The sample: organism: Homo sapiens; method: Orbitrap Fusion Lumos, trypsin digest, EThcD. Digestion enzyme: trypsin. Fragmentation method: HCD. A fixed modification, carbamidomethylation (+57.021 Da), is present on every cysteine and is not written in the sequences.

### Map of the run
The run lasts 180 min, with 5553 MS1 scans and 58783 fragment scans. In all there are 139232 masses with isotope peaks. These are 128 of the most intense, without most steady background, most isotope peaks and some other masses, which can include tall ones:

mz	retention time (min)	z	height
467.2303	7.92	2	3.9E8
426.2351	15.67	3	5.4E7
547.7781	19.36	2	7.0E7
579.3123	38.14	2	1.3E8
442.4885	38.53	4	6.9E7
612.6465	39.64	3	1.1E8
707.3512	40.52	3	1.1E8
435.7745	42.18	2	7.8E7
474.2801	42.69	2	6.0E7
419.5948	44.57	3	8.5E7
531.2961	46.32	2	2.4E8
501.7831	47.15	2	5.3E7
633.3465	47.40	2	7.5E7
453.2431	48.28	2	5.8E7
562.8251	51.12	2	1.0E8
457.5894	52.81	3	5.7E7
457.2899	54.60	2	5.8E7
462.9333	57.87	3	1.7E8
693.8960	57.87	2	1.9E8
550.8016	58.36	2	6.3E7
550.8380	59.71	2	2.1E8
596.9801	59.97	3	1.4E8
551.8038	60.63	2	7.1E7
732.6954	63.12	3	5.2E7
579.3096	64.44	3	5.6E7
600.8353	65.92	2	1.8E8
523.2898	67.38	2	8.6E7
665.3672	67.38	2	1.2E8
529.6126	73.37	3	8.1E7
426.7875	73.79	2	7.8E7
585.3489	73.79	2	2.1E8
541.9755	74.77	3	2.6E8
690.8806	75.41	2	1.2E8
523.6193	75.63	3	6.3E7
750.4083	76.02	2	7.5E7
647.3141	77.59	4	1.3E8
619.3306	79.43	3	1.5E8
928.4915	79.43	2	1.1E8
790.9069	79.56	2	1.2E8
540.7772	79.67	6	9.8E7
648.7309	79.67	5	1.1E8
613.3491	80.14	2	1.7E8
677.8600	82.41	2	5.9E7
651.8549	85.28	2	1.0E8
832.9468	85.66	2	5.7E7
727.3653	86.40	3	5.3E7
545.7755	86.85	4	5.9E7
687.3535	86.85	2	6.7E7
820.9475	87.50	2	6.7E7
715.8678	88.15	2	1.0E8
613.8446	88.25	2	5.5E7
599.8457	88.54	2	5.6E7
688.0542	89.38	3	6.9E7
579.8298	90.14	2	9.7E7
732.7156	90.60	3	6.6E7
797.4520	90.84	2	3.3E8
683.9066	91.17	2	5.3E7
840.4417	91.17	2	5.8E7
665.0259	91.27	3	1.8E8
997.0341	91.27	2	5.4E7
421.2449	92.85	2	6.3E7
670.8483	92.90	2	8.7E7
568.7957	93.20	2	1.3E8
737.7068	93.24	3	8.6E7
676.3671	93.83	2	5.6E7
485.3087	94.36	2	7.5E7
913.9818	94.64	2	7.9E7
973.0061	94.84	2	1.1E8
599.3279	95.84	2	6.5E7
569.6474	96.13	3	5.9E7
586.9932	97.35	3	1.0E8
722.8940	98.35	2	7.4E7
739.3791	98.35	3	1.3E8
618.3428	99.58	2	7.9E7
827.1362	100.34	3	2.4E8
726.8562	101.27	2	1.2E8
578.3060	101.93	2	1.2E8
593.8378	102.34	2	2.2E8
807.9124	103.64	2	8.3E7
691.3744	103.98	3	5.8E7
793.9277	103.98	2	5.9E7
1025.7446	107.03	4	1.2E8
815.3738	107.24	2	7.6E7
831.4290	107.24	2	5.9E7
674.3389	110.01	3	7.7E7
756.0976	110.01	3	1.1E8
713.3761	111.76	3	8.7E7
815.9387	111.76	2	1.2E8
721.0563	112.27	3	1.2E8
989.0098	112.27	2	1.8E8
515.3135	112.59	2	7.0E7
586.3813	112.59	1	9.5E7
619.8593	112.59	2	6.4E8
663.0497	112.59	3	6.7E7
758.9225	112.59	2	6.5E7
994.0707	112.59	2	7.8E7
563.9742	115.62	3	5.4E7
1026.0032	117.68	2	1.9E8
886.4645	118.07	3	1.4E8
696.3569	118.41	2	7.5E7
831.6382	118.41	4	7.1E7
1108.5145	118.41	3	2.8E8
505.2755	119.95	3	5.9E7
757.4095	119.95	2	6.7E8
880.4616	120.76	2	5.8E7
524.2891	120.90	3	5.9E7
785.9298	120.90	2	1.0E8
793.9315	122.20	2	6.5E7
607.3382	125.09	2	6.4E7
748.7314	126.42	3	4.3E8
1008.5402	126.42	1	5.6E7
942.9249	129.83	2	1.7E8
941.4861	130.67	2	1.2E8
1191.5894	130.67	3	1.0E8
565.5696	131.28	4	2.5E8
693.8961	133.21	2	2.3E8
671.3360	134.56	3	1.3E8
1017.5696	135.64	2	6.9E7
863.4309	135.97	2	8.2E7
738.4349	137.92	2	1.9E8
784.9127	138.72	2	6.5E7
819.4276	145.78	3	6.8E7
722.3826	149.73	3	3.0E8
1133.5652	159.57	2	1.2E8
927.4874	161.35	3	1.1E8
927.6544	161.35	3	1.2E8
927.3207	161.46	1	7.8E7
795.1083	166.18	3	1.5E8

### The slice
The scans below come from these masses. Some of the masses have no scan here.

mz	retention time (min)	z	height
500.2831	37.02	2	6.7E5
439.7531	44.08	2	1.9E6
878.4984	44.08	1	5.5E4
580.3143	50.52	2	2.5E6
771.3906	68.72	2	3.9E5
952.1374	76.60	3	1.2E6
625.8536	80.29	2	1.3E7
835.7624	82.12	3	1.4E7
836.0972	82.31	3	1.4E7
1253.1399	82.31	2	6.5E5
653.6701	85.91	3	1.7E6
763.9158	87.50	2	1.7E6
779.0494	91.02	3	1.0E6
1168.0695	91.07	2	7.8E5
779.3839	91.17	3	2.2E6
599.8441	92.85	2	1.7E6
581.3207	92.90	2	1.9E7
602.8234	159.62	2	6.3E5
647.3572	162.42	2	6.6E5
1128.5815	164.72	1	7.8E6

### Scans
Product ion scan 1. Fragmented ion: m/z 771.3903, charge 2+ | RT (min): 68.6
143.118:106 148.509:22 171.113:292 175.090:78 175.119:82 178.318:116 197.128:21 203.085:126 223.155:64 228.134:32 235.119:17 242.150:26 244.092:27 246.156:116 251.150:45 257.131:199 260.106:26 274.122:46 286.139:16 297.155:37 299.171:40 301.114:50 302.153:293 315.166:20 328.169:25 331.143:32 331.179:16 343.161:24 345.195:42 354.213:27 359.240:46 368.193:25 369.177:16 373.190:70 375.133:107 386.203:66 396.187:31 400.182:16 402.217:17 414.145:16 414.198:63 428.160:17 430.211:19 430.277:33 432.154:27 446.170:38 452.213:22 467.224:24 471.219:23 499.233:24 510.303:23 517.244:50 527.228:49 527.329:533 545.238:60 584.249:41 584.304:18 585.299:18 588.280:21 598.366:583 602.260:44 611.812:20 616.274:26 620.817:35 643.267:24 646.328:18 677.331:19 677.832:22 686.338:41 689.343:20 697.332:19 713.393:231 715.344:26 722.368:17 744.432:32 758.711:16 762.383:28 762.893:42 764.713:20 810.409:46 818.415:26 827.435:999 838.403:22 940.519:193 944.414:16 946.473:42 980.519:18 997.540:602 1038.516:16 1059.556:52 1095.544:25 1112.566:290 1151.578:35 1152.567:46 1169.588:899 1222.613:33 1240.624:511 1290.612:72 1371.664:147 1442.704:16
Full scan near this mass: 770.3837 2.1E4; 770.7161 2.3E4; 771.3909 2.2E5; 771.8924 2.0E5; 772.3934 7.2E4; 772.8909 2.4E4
Best candidate: VAMAGDGINDAPALAR
Conf.: 0.99
Next best: n/a
Labelled peaks: [(827.435, "y8+"), (1169.588, "y12+"), (997.540, "y10+"), (598.366, "y6+"), (527.329, "y5+"), (1240.624, "y13+"), (302.153, "b3+"), (171.113, "b2+"), (1112.566, "y11+"), (713.393, "y7+"), (940.519, "y9+"), (1371.664, "y14+"), (203.085, "AM internal"), (246.156, "y2+"), (375.133, "MAGD internal"), (143.118, "a2+"), (175.119, "y1+"), (175.090, "AM-CO internal"), (373.190, "b4+"), (414.198, "INDA internal"), (545.238, "b6+"), (517.244, "a6+"), (301.114, "NDA internal"), (527.228, "b6-H2O+"), (1152.567, "y12-NH3+"), (359.240, "y3+"), (810.409, "y8-NH3+"), (274.122, "AMA internal"), (602.260, "b7+"), (345.195, "a4+"), (686.338, "y14++"), (584.249, "b7-H2O+"), (1151.578, "y12-H2O+"), (620.817, "y13++"), (430.277, "y4+"), (1222.613, "y13-H2O+"), (228.134, "IN internal"), (331.143, "AMAG internal"), (762.383, "parent-H2O++"), (244.092, "AGD internal"), (260.106, "MAG internal"), (715.344, "b8+"), (1095.544, "y11-NH3+"), (343.161, "IND internal"), (510.303, "y5-NH3+"), (677.832, "y14-H2O++ isotope"), (611.812, "y13-H2O++"), (430.211, "b5+"), (677.331, "y14-H2O++"), (697.332, "b8-H2O+"), (980.519, "y10-NH3+"), (585.299, "y12++"), (402.217, "a5+"), (286.139, "DGI internal"), (944.414, "b10+"), (400.182, "DGIN internal"), (1442.704, "y15+")]

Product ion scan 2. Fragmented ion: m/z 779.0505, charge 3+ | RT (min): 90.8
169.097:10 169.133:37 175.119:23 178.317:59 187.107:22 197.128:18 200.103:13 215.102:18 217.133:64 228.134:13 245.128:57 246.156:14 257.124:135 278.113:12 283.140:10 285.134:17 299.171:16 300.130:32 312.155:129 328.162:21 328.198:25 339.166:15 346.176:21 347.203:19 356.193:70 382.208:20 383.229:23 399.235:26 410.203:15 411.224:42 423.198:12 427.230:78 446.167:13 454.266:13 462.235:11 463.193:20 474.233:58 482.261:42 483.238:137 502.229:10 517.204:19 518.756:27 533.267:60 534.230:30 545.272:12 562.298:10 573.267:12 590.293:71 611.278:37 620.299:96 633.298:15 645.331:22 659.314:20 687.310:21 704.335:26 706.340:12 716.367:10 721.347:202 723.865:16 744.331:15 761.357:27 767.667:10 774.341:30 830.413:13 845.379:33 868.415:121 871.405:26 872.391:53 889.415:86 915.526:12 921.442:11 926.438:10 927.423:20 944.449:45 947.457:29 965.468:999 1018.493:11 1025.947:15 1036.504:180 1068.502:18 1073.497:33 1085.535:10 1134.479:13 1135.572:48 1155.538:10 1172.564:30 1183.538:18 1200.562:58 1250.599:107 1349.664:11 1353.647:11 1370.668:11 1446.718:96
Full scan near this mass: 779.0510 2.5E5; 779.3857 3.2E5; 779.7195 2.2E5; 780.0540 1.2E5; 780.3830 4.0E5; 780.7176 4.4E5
Best candidate: GAQVAYNGQPVDVAPFTSGETAR
Conf.: 0.99
Next best: n/a
Labelled peaks: [(965.468, "y9+"), (721.347, "y7+"), (1036.504, "y10+"), (483.238, "y9++"), (257.124, "b3+"), (312.155, "PVD internal"), (868.415, "y8+"), (1250.599, "y12+"), (620.299, "y6+"), (1446.718, "y14+"), (889.415, "b9+"), (427.230, "b5+"), (590.293, "b6+"), (356.193, "b4+"), (217.133, "PF-CO internal"), (533.267, "y5+"), (1200.562, "b12+"), (474.233, "y9-H2O++"), (245.128, "PF internal"), (872.391, "b9-NH3+"), (1135.572, "y11+"), (482.261, "PVDVA internal"), (411.224, "PVDV internal"), (169.133, "PV-CO internal"), (300.130, "NGQ internal"), (1172.564, "a12+"), (947.457, "y9-H2O+"), (761.357, "b8+"), (518.756, "y10++"), (871.405, "b9-H2O+"), (399.235, "a5+"), (704.335, "b7+"), (328.198, "a4+"), (175.119, "y1+"), (187.107, "VD-CO internal"), (687.310, "b7-NH3+"), (346.176, "PFT internal"), (382.208, "GQPV internal"), (463.193, "YNGQ internal"), (347.203, "y3+"), (197.128, "PV internal"), (215.102, "VD internal"), (1068.502, "b11-NH3+"), (1183.538, "b12-NH3+"), (723.865, "y14++"), (299.171, "AQV internal"), (339.166, "b4-NH3+"), (410.203, "b5-NH3+"), (744.331, "b8-NH3+"), (246.156, "y2+"), (200.103, "AQ internal"), (228.134, "QV internal"), (573.267, "b6-NH3+"), (278.113, "YN internal"), (1349.664, "y13+"), (462.235, "QVAY internal"), (1018.493, "y10-H2O+"), (1353.647, "b14-NH3+"), (1370.668, "b14+"), (283.140, "GQP internal"), (562.298, "a6+"), (169.097, "AP internal"), (1085.535, "b11+")]

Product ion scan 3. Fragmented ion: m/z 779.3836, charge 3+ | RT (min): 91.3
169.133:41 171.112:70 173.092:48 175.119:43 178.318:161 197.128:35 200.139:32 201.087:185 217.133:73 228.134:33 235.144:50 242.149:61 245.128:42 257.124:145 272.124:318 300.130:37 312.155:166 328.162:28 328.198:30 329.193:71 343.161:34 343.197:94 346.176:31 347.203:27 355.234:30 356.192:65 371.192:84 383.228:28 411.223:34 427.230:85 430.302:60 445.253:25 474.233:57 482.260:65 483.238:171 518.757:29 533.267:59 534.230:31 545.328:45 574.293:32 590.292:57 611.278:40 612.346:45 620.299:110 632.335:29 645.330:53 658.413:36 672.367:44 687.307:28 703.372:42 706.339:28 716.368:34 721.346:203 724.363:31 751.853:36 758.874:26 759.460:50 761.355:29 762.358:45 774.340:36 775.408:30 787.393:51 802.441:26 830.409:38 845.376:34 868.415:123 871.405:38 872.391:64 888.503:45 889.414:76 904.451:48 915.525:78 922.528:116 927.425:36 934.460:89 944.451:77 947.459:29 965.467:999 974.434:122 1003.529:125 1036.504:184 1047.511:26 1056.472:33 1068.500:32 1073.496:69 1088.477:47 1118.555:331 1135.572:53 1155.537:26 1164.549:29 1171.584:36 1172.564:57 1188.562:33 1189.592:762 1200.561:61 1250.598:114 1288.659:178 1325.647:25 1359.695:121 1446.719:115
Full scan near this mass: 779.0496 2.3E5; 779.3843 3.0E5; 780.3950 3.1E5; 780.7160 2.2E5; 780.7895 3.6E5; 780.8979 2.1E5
Best candidate: GAQVAYNGQPVDVAPFTSGETAR at M+1
Conf.: 0.99
Next best: n/a
Labelled peaks: [(965.467, "y9+"), (1118.555, "y11-NH3+"), (721.346, "y7+"), (1036.504, "y10+"), (483.238, "y9++"), (312.155, "PVD internal"), (257.124, "b3+"), (868.415, "y8+"), (1446.719, "y14+"), (1250.598, "y12+"), (620.299, "y6+"), (427.230, "b5+"), (889.414, "b9+"), (217.133, "PF-CO internal"), (329.193, "y3-H2O+"), (171.112, "VA internal"), (356.192, "b4+"), (482.260, "PVDVA internal"), (872.391, "b9-NH3+"), (1200.561, "b12+"), (533.267, "y5+"), (474.233, "y9-H2O++"), (590.292, "b6+"), (1172.564, "a12+"), (1135.572, "y11+"), (173.092, "TA internal"), (762.358, "b8+ isotope"), (175.119, "y1+"), (245.128, "PF internal"), (169.133, "PV-CO internal"), (871.405, "b9-H2O+"), (300.130, "NGQ internal"), (197.128, "PV internal"), (411.223, "PVDV internal"), (228.134, "QV internal"), (200.139, "QV-CO internal"), (1068.500, "b11-NH3+"), (346.176, "PFT internal"), (328.198, "a4+"), (761.355, "b8+"), (947.459, "y9-H2O+"), (518.757, "y10++"), (328.162, "PFT-H2O internal"), (687.307, "b7-NH3+"), (347.203, "y3+")]

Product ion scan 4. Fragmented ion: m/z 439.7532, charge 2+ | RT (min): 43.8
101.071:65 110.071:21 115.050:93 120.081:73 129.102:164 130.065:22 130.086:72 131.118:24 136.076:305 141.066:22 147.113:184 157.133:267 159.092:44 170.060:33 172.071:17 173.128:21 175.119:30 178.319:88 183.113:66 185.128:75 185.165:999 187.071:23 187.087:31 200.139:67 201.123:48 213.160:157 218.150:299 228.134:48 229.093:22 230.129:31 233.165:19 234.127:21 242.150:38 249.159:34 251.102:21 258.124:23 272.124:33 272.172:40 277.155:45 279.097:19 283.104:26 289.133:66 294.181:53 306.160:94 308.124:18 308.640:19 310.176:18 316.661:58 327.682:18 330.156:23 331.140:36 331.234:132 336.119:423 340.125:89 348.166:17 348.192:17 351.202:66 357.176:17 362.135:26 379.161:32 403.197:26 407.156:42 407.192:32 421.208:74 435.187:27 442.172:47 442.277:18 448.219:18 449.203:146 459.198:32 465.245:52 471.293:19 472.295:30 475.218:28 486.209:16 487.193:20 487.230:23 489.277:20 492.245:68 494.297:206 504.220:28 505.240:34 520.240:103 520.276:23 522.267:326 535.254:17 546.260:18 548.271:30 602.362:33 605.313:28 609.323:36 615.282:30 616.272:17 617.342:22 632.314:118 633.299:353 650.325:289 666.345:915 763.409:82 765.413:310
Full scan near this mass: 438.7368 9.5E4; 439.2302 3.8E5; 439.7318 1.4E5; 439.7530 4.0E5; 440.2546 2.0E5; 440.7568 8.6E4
Best candidate: LVGDYLAK
Conf.: 0.99
Next best: n/a
Labelled peaks: [(185.165, "a2+"), (666.345, "y6+"), (336.119, "GDY internal"), (765.413, "y7+"), (136.076, "Imm-Y"), (218.150, "y2+"), (157.133, "LA-CO internal"), (494.297, "y4+"), (147.113, "y1+"), (129.102, "y1-H2O+"), (213.160, "b2+"), (449.203, "GDYL internal"), (331.234, "y3+"), (185.128, "LA internal"), (130.086, "y1-NH3+"), (200.139, "y2-H2O+"), (201.123, "y2-NH3+"), (277.155, "YL internal"), (609.323, "y5+"), (249.159, "YL-CO internal"), (272.124, "VGD internal"), (548.271, "b5+"), (435.187, "VGDY internal"), (520.276, "a5+"), (251.102, "DY-CO internal"), (279.097, "DY internal"), (348.192, "YLA internal")]

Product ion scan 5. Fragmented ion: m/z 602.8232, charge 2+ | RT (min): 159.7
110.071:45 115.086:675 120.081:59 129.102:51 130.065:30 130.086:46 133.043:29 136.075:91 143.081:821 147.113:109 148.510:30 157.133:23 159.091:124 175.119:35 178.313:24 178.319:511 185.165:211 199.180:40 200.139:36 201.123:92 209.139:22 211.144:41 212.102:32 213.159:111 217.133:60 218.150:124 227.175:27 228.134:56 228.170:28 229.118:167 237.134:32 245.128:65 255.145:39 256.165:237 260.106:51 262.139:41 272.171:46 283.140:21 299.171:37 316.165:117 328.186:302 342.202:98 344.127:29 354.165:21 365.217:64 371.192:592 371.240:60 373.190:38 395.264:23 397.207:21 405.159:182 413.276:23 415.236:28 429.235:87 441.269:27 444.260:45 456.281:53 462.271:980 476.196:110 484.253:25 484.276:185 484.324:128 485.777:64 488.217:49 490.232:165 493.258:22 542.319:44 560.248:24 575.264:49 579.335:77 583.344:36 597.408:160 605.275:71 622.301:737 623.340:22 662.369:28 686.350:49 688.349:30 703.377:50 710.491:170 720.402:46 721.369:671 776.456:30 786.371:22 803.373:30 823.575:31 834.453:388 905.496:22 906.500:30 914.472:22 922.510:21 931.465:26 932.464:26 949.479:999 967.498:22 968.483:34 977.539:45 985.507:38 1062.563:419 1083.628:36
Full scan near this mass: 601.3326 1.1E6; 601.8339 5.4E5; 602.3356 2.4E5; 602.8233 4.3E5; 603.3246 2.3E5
Best candidate: (carb)-VIDLVCPFAK
Conf.: 0.85
Next best: none of these (confidence 0.15)
Labelled peaks: [(949.479, "y8+"), (462.271, "y4+"), (143.081, "b1+"), (622.301, "y5+"), (115.086, "a1+"), (721.369, "y6+"), (371.192, "b3+"), (1062.563, "y9+"), (834.453, "y7+"), (328.186, "DLV internal"), (256.165, "b2+"), (185.165, "LV-CO internal"), (484.276, "b4+"), (405.159, "CPF internal"), (229.118, "ID internal"), (218.150, "y2+"), (316.165, "PFA internal"), (213.159, "LV internal"), (476.196, "CPFA internal"), (147.113, "y1+"), (342.202, "IDL internal"), (201.123, "y2-NH3+"), (605.275, "y5-NH3+"), (245.128, "PF internal"), (365.217, "y3+"), (217.133, "PF-CO internal"), (120.081, "Imm-F"), (456.281, "a4+"), (260.106, "VC internal"), (129.102, "y1-H2O+"), (488.217, "DLVC internal"), (130.086, "y1-NH3+"), (444.260, "y4-H2O+"), (373.190, "LVC internal"), (200.139, "y2-H2O+"), (583.344, "b5+"), (133.043, "Imm-C(cam)"), (228.170, "a2+"), (441.269, "IDLV internal"), (932.464, "y8-H2O+ isotope"), (931.465, "y8-H2O+")]

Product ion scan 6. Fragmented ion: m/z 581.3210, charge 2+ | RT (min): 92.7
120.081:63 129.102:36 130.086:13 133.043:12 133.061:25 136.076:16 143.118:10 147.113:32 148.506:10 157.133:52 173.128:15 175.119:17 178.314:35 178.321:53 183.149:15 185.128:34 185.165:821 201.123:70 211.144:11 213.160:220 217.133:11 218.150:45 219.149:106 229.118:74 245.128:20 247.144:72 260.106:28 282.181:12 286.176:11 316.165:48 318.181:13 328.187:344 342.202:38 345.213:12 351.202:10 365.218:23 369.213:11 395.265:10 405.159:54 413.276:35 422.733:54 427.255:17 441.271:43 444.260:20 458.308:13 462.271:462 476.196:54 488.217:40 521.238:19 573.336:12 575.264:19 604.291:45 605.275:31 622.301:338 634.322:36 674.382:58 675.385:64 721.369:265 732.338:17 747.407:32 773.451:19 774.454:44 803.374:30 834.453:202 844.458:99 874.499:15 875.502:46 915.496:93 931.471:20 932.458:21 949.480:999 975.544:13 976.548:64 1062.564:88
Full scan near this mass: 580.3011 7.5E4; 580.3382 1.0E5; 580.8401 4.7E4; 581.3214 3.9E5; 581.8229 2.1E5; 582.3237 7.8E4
Compared with scan 5, the neutral mass is about 43.00 Da lighter. Shared peaks include that scan's y2+, y3+, y4+, y5+, y6+, y7+, y8+ and y9+. Shifted by that mass: that scan's b2+ to 213.160, b3+ to 328.187, b4+ to 441.271.
Best candidate: VIDLVCPFAK
Conf.: 0.99
Next best: n/a
Labelled peaks: [(949.480, "y8+"), (185.165, "a2+"), (462.271, "y4+"), (328.187, "b3+"), (622.301, "y5+"), (721.369, "y6+"), (213.160, "b2+"), (834.453, "y7+"), (1062.564, "y9+"), (229.118, "ID internal"), (201.123, "y2-NH3+"), (120.081, "Imm-F"), (405.159, "CPF internal"), (476.196, "CPFA internal"), (316.165, "PFA internal"), (218.150, "y2+"), (441.271, "b4+"), (488.217, "DLVC internal"), (342.202, "IDL internal"), (129.102, "y1-H2O+"), (413.276, "a4+"), (147.113, "y1+"), (605.275, "y5-NH3+"), (260.106, "VC internal"), (365.218, "y3+"), (932.458, "y8-NH3+"), (245.128, "PF internal"), (444.260, "y4-H2O+"), (931.471, "y8-H2O+"), (130.086, "y1-NH3+"), (133.043, "Imm-C(cam)"), (217.133, "PF-CO internal")]

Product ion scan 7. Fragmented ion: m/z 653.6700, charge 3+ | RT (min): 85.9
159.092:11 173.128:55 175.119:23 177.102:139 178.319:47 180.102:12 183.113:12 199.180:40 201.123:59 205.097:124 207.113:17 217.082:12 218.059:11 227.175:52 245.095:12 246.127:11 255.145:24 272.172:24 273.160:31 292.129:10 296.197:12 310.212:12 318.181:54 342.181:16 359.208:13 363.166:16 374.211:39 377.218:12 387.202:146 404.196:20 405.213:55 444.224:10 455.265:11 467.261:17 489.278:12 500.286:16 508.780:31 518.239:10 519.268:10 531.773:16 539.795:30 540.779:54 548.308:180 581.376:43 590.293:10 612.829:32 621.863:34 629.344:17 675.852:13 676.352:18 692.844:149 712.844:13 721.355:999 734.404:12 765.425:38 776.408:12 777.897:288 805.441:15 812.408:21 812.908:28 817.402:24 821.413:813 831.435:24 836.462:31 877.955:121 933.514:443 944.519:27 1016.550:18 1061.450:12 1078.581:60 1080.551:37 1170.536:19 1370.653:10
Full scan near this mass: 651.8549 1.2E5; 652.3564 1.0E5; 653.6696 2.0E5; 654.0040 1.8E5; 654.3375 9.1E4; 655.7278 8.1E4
Best candidate: GFISIGCEPCTRPVLPR
Conf.: 0.99
Next best: n/a
Labelled peaks: [(721.355, "y12++"), (821.413, "y14++"), (777.897, "y13++"), (548.308, "y9++"), (692.844, "y11++"), (387.202, "b4-H2O+"), (177.102, "a2+"), (205.097, "b2+"), (877.955, "y15++"), (1078.581, "y9-NH3+"), (201.123, "IS internal"), (173.128, "IS-CO internal"), (405.213, "b4+"), (318.181, "b3+"), (581.376, "y5+"), (612.829, "y10++"), (539.795, "y9-NH3++"), (812.908, "y14-NH3++"), (255.145, "y2-NH3+"), (272.172, "y2+"), (175.119, "y1+"), (812.408, "y14-H2O++"), (500.286, "b5-H2O+"), (712.844, "y12-NH3++"), (310.212, "PVL internal"), (183.113, "IS-H2O internal"), (377.218, "a4+"), (218.059, "GC internal")]
Another precursor seems to contribute: LLM(ox)PALYNLSR, 2+, precursor 653.86. Ions: b2+ 227.175, b3+ 374.211, y4+ 489.278, y6+ 765.425, y7+ 836.462, y8+ 933.514, y9+ 1080.551

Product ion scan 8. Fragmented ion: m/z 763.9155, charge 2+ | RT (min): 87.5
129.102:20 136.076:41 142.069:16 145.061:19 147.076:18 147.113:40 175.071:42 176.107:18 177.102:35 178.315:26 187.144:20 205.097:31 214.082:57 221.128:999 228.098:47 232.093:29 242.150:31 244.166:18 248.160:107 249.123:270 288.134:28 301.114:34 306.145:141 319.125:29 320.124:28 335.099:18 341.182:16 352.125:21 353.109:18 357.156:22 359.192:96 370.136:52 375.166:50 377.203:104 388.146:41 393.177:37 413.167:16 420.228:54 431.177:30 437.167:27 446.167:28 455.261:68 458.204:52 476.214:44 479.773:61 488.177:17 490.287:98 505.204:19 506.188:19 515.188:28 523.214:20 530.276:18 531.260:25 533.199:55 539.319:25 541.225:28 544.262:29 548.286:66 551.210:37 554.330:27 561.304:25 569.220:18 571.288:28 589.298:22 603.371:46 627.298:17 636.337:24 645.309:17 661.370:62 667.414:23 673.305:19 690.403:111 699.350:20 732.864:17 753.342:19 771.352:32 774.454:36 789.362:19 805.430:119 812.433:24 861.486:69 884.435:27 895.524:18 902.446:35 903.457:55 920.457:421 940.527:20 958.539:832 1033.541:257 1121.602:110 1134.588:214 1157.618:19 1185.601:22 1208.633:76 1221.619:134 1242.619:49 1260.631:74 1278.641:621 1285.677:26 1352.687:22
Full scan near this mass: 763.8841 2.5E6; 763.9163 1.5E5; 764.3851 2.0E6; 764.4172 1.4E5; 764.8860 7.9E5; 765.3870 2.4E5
Best candidate: LQQDFEVIVPNPK
Conf.: 0.80
Next best: none of these (confidence 0.20)
Labelled peaks: [(455.261, "y4+"), (147.113, "y1+"), (242.150, "b2+"), (554.330, "y5+"), (1285.677, "y11+"), (667.414, "y6+"), (129.102, "y1-H2O+"), (1157.618, "y10+"), (244.166, "y2+"), (895.524, "y8+"), (341.182, "y3-NH3+")]
Another precursor seems to contribute: TFGSTIDDSLIETK, 2+, precursor 763.88. Ions: y2+ 248.160, b2+ 249.123, b3+ 306.145, y3+ 377.203, b4+ 393.177, y4+ 490.287, y5+ 603.371, y6+ 690.403, y7+ 805.430, y8+ 920.457, y9+ 1033.541, y10+ 1134.588, y11+ 1221.619, y12+ 1278.641

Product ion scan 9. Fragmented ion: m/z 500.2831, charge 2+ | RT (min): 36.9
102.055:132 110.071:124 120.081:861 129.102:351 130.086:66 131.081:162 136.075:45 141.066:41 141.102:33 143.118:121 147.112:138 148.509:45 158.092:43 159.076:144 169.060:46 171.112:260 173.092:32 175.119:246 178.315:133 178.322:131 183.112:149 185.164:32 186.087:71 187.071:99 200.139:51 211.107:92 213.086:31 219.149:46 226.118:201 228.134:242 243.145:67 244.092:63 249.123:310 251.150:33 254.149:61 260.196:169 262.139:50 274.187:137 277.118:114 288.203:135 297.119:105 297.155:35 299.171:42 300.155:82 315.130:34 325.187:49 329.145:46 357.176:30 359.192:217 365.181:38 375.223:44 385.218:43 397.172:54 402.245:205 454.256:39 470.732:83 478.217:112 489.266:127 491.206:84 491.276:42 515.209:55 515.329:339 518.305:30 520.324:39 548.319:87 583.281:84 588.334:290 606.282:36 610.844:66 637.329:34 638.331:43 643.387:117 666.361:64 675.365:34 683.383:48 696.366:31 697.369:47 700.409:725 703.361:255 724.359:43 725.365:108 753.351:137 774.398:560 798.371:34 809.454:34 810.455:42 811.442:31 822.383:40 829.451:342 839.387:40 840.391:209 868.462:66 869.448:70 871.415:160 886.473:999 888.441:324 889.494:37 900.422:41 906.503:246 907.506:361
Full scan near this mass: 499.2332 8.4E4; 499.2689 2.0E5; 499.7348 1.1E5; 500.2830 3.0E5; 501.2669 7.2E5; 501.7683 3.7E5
Best candidate: LGEGQLQVR
Conf.: 0.99
Next best: n/a
Labelled peaks: [(886.473, "y8+"), (700.409, "y6+"), (829.451, "y7+"), (515.329, "y4+"), (171.112, "b2+"), (175.119, "y1+"), (402.245, "y3+"), (274.187, "y2+"), (102.055, "Imm-E"), (143.118, "a2+"), (643.387, "y5+"), (297.119, "EGQ-H2O internal"), (300.155, "b3+"), (869.448, "y8-NH3+"), (868.462, "y8-H2O+"), (244.092, "GEG internal"), (683.383, "y6-NH3+"), (385.218, "y3-NH3+"), (158.092, "y1-NH3+"), (491.276, "parent-H2O++"), (315.130, "EGQ internal"), (811.442, "y7-H2O+"), (357.176, "b4+")]
Another precursor seems to contribute: LNADVNDLK, 2+, precursor 501.27. Ions: y1+ 147.112, b2+ 228.134, y2+ 260.196, b3+ 299.171, y3+ 375.223, y4+ 489.266, y5+ 588.334, y6+ 703.361, y7+ 774.398, y8+ 888.441

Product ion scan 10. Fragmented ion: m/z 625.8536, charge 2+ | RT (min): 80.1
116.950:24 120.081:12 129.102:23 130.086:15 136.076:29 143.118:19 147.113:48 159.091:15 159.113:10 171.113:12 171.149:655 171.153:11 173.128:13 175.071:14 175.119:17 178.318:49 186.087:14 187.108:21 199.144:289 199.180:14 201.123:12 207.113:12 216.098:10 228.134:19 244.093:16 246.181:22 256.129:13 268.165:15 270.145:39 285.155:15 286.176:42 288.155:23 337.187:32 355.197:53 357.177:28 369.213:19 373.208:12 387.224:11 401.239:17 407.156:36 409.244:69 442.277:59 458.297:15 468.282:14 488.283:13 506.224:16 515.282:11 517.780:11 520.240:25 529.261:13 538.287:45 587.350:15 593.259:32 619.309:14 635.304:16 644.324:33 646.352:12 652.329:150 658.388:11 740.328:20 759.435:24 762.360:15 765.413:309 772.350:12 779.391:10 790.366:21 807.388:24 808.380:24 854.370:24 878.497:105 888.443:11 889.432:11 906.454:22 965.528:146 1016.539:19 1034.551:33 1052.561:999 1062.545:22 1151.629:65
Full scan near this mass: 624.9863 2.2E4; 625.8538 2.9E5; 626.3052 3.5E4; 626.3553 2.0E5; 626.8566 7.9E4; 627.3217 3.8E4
Best candidate: VVSSILNEYVK
Conf.: 0.99
Next best: n/a
Labelled peaks: [(1052.561, "y9+"), (171.149, "a2+"), (765.413, "y6+"), (199.144, "b2+"), (652.329, "y5+"), (965.528, "y8+"), (878.497, "y7+"), (409.244, "y3+"), (1151.629, "y10+"), (355.197, "b4-H2O+"), (147.113, "y1+"), (538.287, "y4+"), (286.176, "b3+"), (270.145, "SSI-H2O internal"), (407.156, "NEY internal"), (1034.551, "y9-H2O+"), (136.076, "Imm-Y"), (357.177, "LNE internal"), (520.240, "LNEY internal"), (288.155, "SSI internal"), (129.102, "y1-H2O+"), (246.181, "y2+"), (187.108, "VS internal"), (228.134, "LN internal"), (401.239, "SSIL internal"), (244.093, "NE internal"), (506.224, "NEYV internal"), (635.304, "y5-NH3+"), (268.165, "b3-H2O+"), (130.086, "y1-NH3+"), (468.282, "b5-H2O+"), (175.071, "SS internal"), (173.128, "SI-CO internal"), (373.208, "b4+"), (201.123, "SI internal"), (517.780, "y9-H2O++"), (387.224, "VSSI internal"), (159.113, "VS-CO internal"), (216.098, "NE-CO internal")]

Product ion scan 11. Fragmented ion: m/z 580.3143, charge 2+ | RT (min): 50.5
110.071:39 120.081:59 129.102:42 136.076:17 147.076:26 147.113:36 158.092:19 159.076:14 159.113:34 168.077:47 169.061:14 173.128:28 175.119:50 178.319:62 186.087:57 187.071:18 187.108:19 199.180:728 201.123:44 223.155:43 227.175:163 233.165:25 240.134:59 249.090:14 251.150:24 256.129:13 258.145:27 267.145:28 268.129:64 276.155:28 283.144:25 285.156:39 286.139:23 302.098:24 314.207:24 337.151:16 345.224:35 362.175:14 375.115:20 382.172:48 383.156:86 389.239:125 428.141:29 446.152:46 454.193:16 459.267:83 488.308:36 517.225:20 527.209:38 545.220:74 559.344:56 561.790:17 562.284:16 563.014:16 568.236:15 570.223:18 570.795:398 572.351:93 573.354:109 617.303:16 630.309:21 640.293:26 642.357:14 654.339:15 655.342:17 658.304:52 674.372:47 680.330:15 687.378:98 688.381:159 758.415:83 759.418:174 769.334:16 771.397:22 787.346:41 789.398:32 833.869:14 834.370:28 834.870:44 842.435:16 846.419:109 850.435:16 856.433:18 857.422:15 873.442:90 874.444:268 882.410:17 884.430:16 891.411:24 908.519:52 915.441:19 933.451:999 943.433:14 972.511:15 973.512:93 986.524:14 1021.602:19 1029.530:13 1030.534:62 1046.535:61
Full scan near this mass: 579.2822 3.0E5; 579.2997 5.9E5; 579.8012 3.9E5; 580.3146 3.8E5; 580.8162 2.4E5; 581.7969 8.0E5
Best candidate: LISGDDAVLEK
Conf.: 0.99
Next best: n/a
Labelled peaks: [(933.451, "y9+"), (199.180, "a2+"), (227.175, "b2+"), (389.239, "y3+"), (846.419, "y8+"), (1046.535, "y10+"), (559.344, "y5+"), (674.372, "y6+"), (201.123, "IS internal"), (129.102, "y1-H2O+"), (147.113, "y1+"), (488.308, "y4+"), (789.398, "y7+"), (276.155, "y2+"), (173.128, "IS-CO internal"), (258.145, "y2-H2O+"), (302.098, "DDA internal"), (314.207, "b3+"), (286.139, "DAV internal"), (375.115, "SGDD internal"), (915.441, "y9-H2O+"), (187.071, "DA internal"), (159.076, "DA-CO internal")]
Another precursor seems to contribute: QGVDADINGLR, 2+, precursor 579.30. Ions: y1+ 175.119, b2+ 186.087, b3+ 285.156, y3+ 345.224, y4+ 459.267, y5+ 572.351, y6+ 687.378, y7+ 758.415, y8+ 873.442, y9+ 972.511, y10+ 1029.530

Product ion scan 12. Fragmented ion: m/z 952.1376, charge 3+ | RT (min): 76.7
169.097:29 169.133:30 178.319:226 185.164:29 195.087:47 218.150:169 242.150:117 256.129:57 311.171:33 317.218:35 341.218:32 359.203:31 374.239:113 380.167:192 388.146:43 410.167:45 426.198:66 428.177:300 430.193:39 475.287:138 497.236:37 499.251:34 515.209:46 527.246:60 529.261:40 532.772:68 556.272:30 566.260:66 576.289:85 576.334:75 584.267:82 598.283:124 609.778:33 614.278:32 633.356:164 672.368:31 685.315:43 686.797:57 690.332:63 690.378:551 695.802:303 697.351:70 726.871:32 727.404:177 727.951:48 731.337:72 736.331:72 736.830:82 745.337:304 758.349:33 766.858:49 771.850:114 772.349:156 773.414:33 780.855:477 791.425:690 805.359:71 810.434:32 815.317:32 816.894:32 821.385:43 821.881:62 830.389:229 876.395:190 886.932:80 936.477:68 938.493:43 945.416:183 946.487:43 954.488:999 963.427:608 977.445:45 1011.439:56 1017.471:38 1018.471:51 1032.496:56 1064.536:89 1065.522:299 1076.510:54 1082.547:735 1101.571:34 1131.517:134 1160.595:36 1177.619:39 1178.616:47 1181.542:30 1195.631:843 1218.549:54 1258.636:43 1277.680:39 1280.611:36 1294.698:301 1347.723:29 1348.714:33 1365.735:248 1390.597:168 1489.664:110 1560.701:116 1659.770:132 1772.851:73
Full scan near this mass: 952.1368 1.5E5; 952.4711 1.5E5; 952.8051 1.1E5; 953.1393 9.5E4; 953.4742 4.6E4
Best candidate: GHGQPVNDASPASGDVAVLQYTGGTTGVAK
Conf.: 0.99
Next best: n/a
Labelled peaks: [(954.488, "y10+"), (1195.631, "y12+"), (1082.547, "y11+"), (791.425, "y9+"), (963.427, "b10+"), (690.378, "y8+"), (780.855, "b17++"), (745.337, "b16++"), (695.802, "b15++"), (1294.698, "y13+"), (428.177, "PASGD internal"), (1065.522, "y11-NH3+"), (1365.735, "y14+"), (830.389, "b18++"), (380.167, "b4+"), (876.395, "b9+"), (945.416, "b10-H2O+"), (218.150, "y2+"), (1390.597, "b15+"), (633.356, "y7+"), (772.349, "b17-NH3++"), (475.287, "y5+"), (1131.517, "b12+"), (1659.770, "b18+"), (242.150, "LQ internal"), (1560.701, "b17+"), (771.850, "b17-H2O++"), (374.239, "y4+"), (1489.664, "b16+"), (1064.536, "y11-H2O+"), (576.289, "b6+"), (584.267, "PVNDAS internal"), (736.830, "b16-NH3++"), (886.932, "b19++"), (576.334, "y6+"), (1772.851, "b19+"), (736.331, "b16-H2O++"), (805.359, "b8+"), (936.477, "y10-H2O+"), (532.772, "y11-H2O++"), (566.260, "b12++"), (426.198, "PVND internal"), (690.332, "b7+"), (821.881, "b18-NH3++"), (527.246, "PASGDV internal"), (686.797, "b15-H2O++"), (256.129, "ASP internal"), (1032.496, "b21++"), (1218.549, "b13+"), (195.087, "b2+"), (1178.616, "y12-H2O+ isotope"), (821.385, "b18-H2O++"), (946.487, "y20++"), (388.146, "NDAS internal"), (1177.619, "y12-H2O+"), (1277.680, "y13-NH3+"), (497.236, "PVNDA internal"), (317.218, "y3+"), (773.414, "y9-H2O+"), (609.778, "b13++"), (1348.714, "y14-NH3+"), (311.171, "PVN internal"), (341.218, "VLQ internal"), (672.368, "y8-H2O+"), (1347.723, "y14-H2O+"), (169.097, "PA internal")]

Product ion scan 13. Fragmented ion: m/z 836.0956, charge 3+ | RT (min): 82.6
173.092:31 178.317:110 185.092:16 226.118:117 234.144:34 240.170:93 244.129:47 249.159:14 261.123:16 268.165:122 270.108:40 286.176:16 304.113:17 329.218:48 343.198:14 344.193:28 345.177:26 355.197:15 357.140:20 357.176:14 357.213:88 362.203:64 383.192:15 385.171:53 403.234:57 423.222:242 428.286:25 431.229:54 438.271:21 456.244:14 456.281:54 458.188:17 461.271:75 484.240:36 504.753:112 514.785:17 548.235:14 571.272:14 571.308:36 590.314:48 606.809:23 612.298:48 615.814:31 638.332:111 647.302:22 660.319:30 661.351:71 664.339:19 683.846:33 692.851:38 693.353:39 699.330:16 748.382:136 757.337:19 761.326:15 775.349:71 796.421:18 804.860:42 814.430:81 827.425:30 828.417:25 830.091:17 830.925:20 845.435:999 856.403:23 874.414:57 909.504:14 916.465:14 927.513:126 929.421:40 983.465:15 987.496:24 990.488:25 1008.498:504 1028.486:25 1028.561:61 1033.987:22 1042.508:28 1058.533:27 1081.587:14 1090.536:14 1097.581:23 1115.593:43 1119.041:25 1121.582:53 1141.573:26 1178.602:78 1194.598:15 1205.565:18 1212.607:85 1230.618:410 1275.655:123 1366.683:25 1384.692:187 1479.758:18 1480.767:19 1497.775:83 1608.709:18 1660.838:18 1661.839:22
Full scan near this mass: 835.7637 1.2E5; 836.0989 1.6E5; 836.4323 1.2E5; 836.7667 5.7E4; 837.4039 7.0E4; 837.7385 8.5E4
Best candidate: ATALVDKDITSDPGIYPSAEVQSK at M+1
Conf.: 0.99
Next best: n/a
Labelled peaks: [(845.435, "y8+"), (1008.498, "y9+"), (1230.618, "b12+"), (423.222, "y8++"), (1384.692, "b14+"), (748.382, "y7+"), (927.513, "b9+"), (1275.655, "y12+"), (268.165, "PGI internal"), (226.118, "b3-H2O+"), (504.753, "y9++"), (638.332, "y12++"), (357.213, "b4+"), (1212.607, "b12-H2O+"), (1497.775, "b15+"), (814.430, "b8+"), (1178.602, "y11+"), (461.271, "y4+"), (661.351, "y6+"), (362.203, "y3+"), (1028.561, "b10+"), (431.229, "PGIY internal"), (456.281, "b5+"), (385.171, "PSAE internal"), (1121.582, "y10+"), (612.298, "PSAEVQ internal"), (590.314, "y5+"), (329.218, "a4+"), (244.129, "b3+"), (1115.593, "b11+"), (270.108, "DPG internal"), (693.353, "b14++ isotope"), (692.851, "b14++"), (571.308, "b6+"), (484.240, "PSAEV internal"), (234.144, "y2+"), (683.846, "b14-H2O++"), (615.814, "b12++"), (173.092, "b2+"), (827.425, "y8-H2O+"), (344.193, "y3-H2O+"), (345.177, "y3-NH3+"), (990.488, "y9-H2O+"), (1366.683, "b14-H2O+"), (428.286, "a5+"), (1097.581, "b11-H2O+"), (606.809, "b12-H2O++"), (1661.839, "b16+ isotope"), (438.271, "b5-H2O+"), (357.140, "SDPG internal"), (830.925, "b16++"), (664.339, "b13++"), (1480.767, "b15-H2O+ isotope"), (796.421, "b8-H2O+"), (1479.758, "b15-H2O+"), (1660.838, "b16+"), (514.785, "b10++"), (830.091, "parent-NH3+++"), (304.113, "TSD internal"), (185.092, "PS internal"), (261.123, "YP internal"), (286.176, "TAL internal"), (383.192, "DPGI internal"), (909.504, "b9-H2O+"), (343.198, "VDK internal"), (357.176, "EVQ internal")]

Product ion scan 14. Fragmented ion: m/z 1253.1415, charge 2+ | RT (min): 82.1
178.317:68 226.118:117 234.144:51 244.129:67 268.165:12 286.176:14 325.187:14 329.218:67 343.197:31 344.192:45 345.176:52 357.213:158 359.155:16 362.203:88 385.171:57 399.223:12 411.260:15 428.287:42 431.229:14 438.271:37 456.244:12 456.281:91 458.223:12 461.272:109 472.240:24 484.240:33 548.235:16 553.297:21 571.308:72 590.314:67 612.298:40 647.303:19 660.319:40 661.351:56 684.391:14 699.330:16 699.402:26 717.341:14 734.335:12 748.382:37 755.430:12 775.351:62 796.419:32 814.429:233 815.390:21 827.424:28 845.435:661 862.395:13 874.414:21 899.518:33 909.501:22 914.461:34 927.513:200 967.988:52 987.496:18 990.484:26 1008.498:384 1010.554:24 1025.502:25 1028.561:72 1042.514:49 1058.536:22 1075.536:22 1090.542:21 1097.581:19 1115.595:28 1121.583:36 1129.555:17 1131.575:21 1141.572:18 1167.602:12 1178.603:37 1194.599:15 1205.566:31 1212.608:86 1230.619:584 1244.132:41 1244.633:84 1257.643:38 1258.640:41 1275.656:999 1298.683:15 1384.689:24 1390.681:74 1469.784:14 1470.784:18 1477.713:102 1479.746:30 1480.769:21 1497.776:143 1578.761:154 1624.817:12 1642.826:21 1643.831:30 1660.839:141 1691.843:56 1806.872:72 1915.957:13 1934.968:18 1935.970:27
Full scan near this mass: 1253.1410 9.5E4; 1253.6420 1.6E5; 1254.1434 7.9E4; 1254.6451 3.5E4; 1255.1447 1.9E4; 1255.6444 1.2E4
Best candidate: ATALVDKDITSDPGIYPSAEVQSK
Conf.: 0.99
Next best: n/a
Labelled peaks: [(1275.656, "y12+"), (845.435, "y8+"), (1230.619, "b12+"), (1008.498, "y9+"), (814.429, "b8+"), (927.513, "b9+"), (357.213, "b4+"), (1578.761, "y15+"), (1497.776, "b15+"), (1660.839, "b16+"), (226.118, "b3-H2O+"), (461.272, "y4+"), (1477.713, "y14+"), (456.281, "b5+"), (362.203, "y3+"), (1212.608, "b12-H2O+"), (1244.633, "parent-NH3++"), (1390.681, "y13+"), (1806.872, "y17+"), (1028.561, "b10+"), (571.308, "b6+"), (329.218, "a4+"), (590.314, "y5+"), (244.129, "b3+"), (385.171, "PSAE internal"), (661.351, "y6+"), (1691.843, "y16+"), (967.988, "y18++"), (345.176, "y3-NH3+"), (234.144, "y2+"), (344.192, "y3-H2O+"), (428.287, "a5+"), (1258.640, "y12-NH3+"), (1244.132, "parent-H2O++"), (612.298, "PSAEVQ internal"), (1257.643, "y12-H2O+"), (438.271, "b5-H2O+"), (748.382, "y7+"), (1178.603, "y11+"), (1121.583, "y10+"), (914.461, "b18-NH3++"), (899.518, "a9+"), (484.240, "PSAEV internal"), (796.419, "b8-H2O+"), (343.197, "VDK internal"), (1643.831, "b16-H2O+ isotope"), (1115.595, "b11+"), (827.424, "y8-H2O+"), (1935.970, "y18+ isotope"), (699.402, "b7+"), (990.484, "y9-H2O+"), (1025.502, "y19++"), (1384.689, "b14+"), (1010.554, "b10-H2O+"), (472.240, "DKDI internal"), (909.501, "b9-H2O+"), (1642.826, "b16-H2O+"), (553.297, "b6-H2O+"), (1131.575, "y21++"), (1097.581, "b11-H2O+"), (1470.784, "a15+ isotope"), (1934.968, "y18+"), (359.155, "DKD internal"), (286.176, "TAL internal"), (1469.784, "a15+"), (431.229, "PGIY internal"), (1915.957, "b19+"), (399.223, "ALVD internal"), (268.165, "PGI internal"), (458.223, "VDKD internal")]

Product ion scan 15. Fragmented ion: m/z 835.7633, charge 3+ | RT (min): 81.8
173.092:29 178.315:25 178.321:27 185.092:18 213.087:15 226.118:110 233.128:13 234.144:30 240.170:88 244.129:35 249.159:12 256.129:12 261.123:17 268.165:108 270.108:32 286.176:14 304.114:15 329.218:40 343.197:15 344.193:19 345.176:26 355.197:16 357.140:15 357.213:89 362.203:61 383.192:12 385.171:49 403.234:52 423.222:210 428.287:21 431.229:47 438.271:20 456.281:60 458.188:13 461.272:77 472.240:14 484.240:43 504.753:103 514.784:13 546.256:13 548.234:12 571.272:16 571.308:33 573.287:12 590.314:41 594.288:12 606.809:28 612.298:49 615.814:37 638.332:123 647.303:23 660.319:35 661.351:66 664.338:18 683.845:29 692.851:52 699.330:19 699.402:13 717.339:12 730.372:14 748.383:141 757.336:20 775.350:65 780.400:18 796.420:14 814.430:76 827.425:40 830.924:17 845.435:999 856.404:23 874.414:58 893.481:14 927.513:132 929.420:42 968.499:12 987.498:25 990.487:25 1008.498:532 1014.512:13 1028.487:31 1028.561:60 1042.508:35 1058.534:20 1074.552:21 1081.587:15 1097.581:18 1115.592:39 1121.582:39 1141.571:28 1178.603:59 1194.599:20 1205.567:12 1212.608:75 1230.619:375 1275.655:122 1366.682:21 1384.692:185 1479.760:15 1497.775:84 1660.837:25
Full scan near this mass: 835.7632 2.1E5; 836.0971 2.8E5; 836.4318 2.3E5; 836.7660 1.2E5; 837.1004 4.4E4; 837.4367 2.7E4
The same neutral mass as scan 14, at another charge and at about the same time. The peaks in common include scan 14's y5+, y6+, y7+, y8+, y9+, y10+, y11+ and y12+.
Best candidate: ATALVDKDITSDPGIYPSAEVQSK
Conf.: 0.99
Next best: n/a
Labelled peaks: [(845.435, "y8+"), (1008.498, "y9+"), (1230.619, "b12+"), (423.222, "y8++"), (1384.692, "b14+"), (748.383, "y7+"), (927.513, "b9+"), (638.332, "y12++"), (1275.655, "y12+"), (226.118, "b3-H2O+"), (268.165, "PGI internal"), (504.753, "y9++"), (357.213, "b4+"), (1497.775, "b15+"), (461.272, "y4+"), (814.430, "b8+"), (1212.608, "b12-H2O+"), (661.351, "y6+"), (362.203, "y3+"), (456.281, "b5+"), (1028.561, "b10+"), (1178.603, "y11+"), (692.851, "b14++"), (385.171, "PSAE internal"), (612.298, "PSAEVQ internal"), (431.229, "PGIY internal"), (484.240, "PSAEV internal"), (590.314, "y5+"), (329.218, "a4+"), (827.425, "y8-H2O+"), (1115.592, "b11+"), (1121.582, "y10+"), (615.814, "b12++"), (244.129, "b3+"), (571.308, "b6+"), (270.108, "DPG internal"), (234.144, "y2+"), (173.092, "b2+"), (683.845, "b14-H2O++"), (606.809, "b12-H2O++"), (345.176, "y3-NH3+"), (1660.837, "b16+"), (990.487, "y9-H2O+"), (1366.682, "b14-H2O+"), (428.287, "a5+"), (438.271, "b5-H2O+"), (344.193, "y3-H2O+"), (185.092, "PS internal"), (1097.581, "b11-H2O+"), (664.338, "b13++"), (830.924, "b16++"), (261.123, "YP internal"), (213.087, "DP internal"), (343.197, "VDK internal"), (357.140, "SDPG internal"), (1479.760, "b15-H2O+"), (304.114, "TSD internal"), (796.420, "b8-H2O+"), (730.372, "y7-H2O+"), (286.176, "TAL internal"), (472.240, "DKDI internal"), (699.402, "b7+"), (233.128, "YP-CO internal"), (514.784, "b10++"), (573.287, "y5-NH3+"), (383.192, "DPGI internal"), (256.129, "PSA internal")]

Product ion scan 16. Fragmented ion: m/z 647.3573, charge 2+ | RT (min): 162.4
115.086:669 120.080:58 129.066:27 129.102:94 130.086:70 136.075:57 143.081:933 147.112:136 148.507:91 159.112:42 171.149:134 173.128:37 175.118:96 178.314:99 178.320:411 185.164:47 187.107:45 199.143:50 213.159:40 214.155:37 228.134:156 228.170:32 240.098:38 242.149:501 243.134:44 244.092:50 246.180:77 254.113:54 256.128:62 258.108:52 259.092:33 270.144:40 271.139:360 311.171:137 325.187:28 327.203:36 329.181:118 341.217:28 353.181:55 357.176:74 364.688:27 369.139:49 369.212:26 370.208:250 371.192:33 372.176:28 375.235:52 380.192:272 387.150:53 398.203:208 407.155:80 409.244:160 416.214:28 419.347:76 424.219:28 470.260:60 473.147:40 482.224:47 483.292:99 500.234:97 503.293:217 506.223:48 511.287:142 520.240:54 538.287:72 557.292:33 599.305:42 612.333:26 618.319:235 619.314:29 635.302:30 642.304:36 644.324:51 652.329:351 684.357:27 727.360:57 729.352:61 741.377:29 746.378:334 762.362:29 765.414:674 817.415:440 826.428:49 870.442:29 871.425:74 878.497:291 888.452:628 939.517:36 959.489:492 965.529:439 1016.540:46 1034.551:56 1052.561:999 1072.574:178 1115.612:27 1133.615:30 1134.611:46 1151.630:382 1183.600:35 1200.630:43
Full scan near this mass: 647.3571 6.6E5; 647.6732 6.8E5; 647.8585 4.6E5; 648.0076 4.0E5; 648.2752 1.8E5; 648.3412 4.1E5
Against scan 10, this peptide measures about 43.01 Da heavier. Recurring here: scan 10's y3+, y4+, y5+, y6+, y7+, y8+, y9+ and y10+. Moved by the same mass: that scan's b2+ to 242.149, b3+ to 329.181, b4+ to 416.214.
Best candidate: (carb)-VVSSILNEYVK
Conf.: 0.85
Next best: none of these (confidence 0.15)
Labelled peaks: [(1052.561, "y9+"), (143.081, "b1+"), (765.414, "y6+"), (115.086, "a1+"), (242.149, "b2+"), (965.529, "y8+"), (1151.630, "y10+"), (652.329, "y5+"), (878.497, "y7+"), (398.203, "b4-H2O+"), (409.244, "y3+"), (228.134, "LN internal"), (511.287, "b5-H2O+"), (311.171, "b3-H2O+"), (147.112, "y1+"), (329.181, "b3+"), (129.102, "y1-H2O+"), (407.155, "NEY internal"), (246.180, "y2+"), (357.176, "LNE internal"), (538.287, "y4+"), (130.086, "y1-NH3+"), (470.260, "ILNE internal"), (136.075, "Imm-Y"), (1034.551, "y9-H2O+"), (520.240, "LNEY internal"), (244.092, "NE internal"), (506.223, "NEYV internal"), (1134.611, "y10-NH3+"), (187.107, "VS internal"), (159.112, "VS-CO internal"), (214.155, "a2+"), (228.170, "y2-H2O+"), (635.302, "y5-NH3+"), (1133.615, "y10-H2O+"), (416.214, "b4+"), (341.217, "ILN internal")]

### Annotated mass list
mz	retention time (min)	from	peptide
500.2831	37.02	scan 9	LGEGQLQVR
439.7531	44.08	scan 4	LVGDYLAK
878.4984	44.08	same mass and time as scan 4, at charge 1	LVGDYLAK
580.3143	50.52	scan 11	LISGDDAVLEK
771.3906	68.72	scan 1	VAMAGDGINDAPALAR
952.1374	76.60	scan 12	GHGQPVNDASPASGDVAVLQYTGGTTGVAK
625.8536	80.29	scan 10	VVSSILNEYVK
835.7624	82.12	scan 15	ATALVDKDITSDPGIYPSAEVQSK
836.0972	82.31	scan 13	ATALVDKDITSDPGIYPSAEVQSK at M+1
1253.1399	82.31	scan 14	ATALVDKDITSDPGIYPSAEVQSK
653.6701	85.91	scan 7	GFISIGCEPCTRPVLPR
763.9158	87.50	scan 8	LQQDFEVIVPNPK (uncertain)
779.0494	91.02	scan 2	GAQVAYNGQPVDVAPFTSGETAR
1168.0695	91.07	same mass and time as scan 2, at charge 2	GAQVAYNGQPVDVAPFTSGETAR
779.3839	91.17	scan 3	GAQVAYNGQPVDVAPFTSGETAR at M+1
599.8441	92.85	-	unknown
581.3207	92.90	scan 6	VIDLVCPFAK
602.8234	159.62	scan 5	(carb)-VIDLVCPFAK
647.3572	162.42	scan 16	(carb)-VVSSILNEYVK
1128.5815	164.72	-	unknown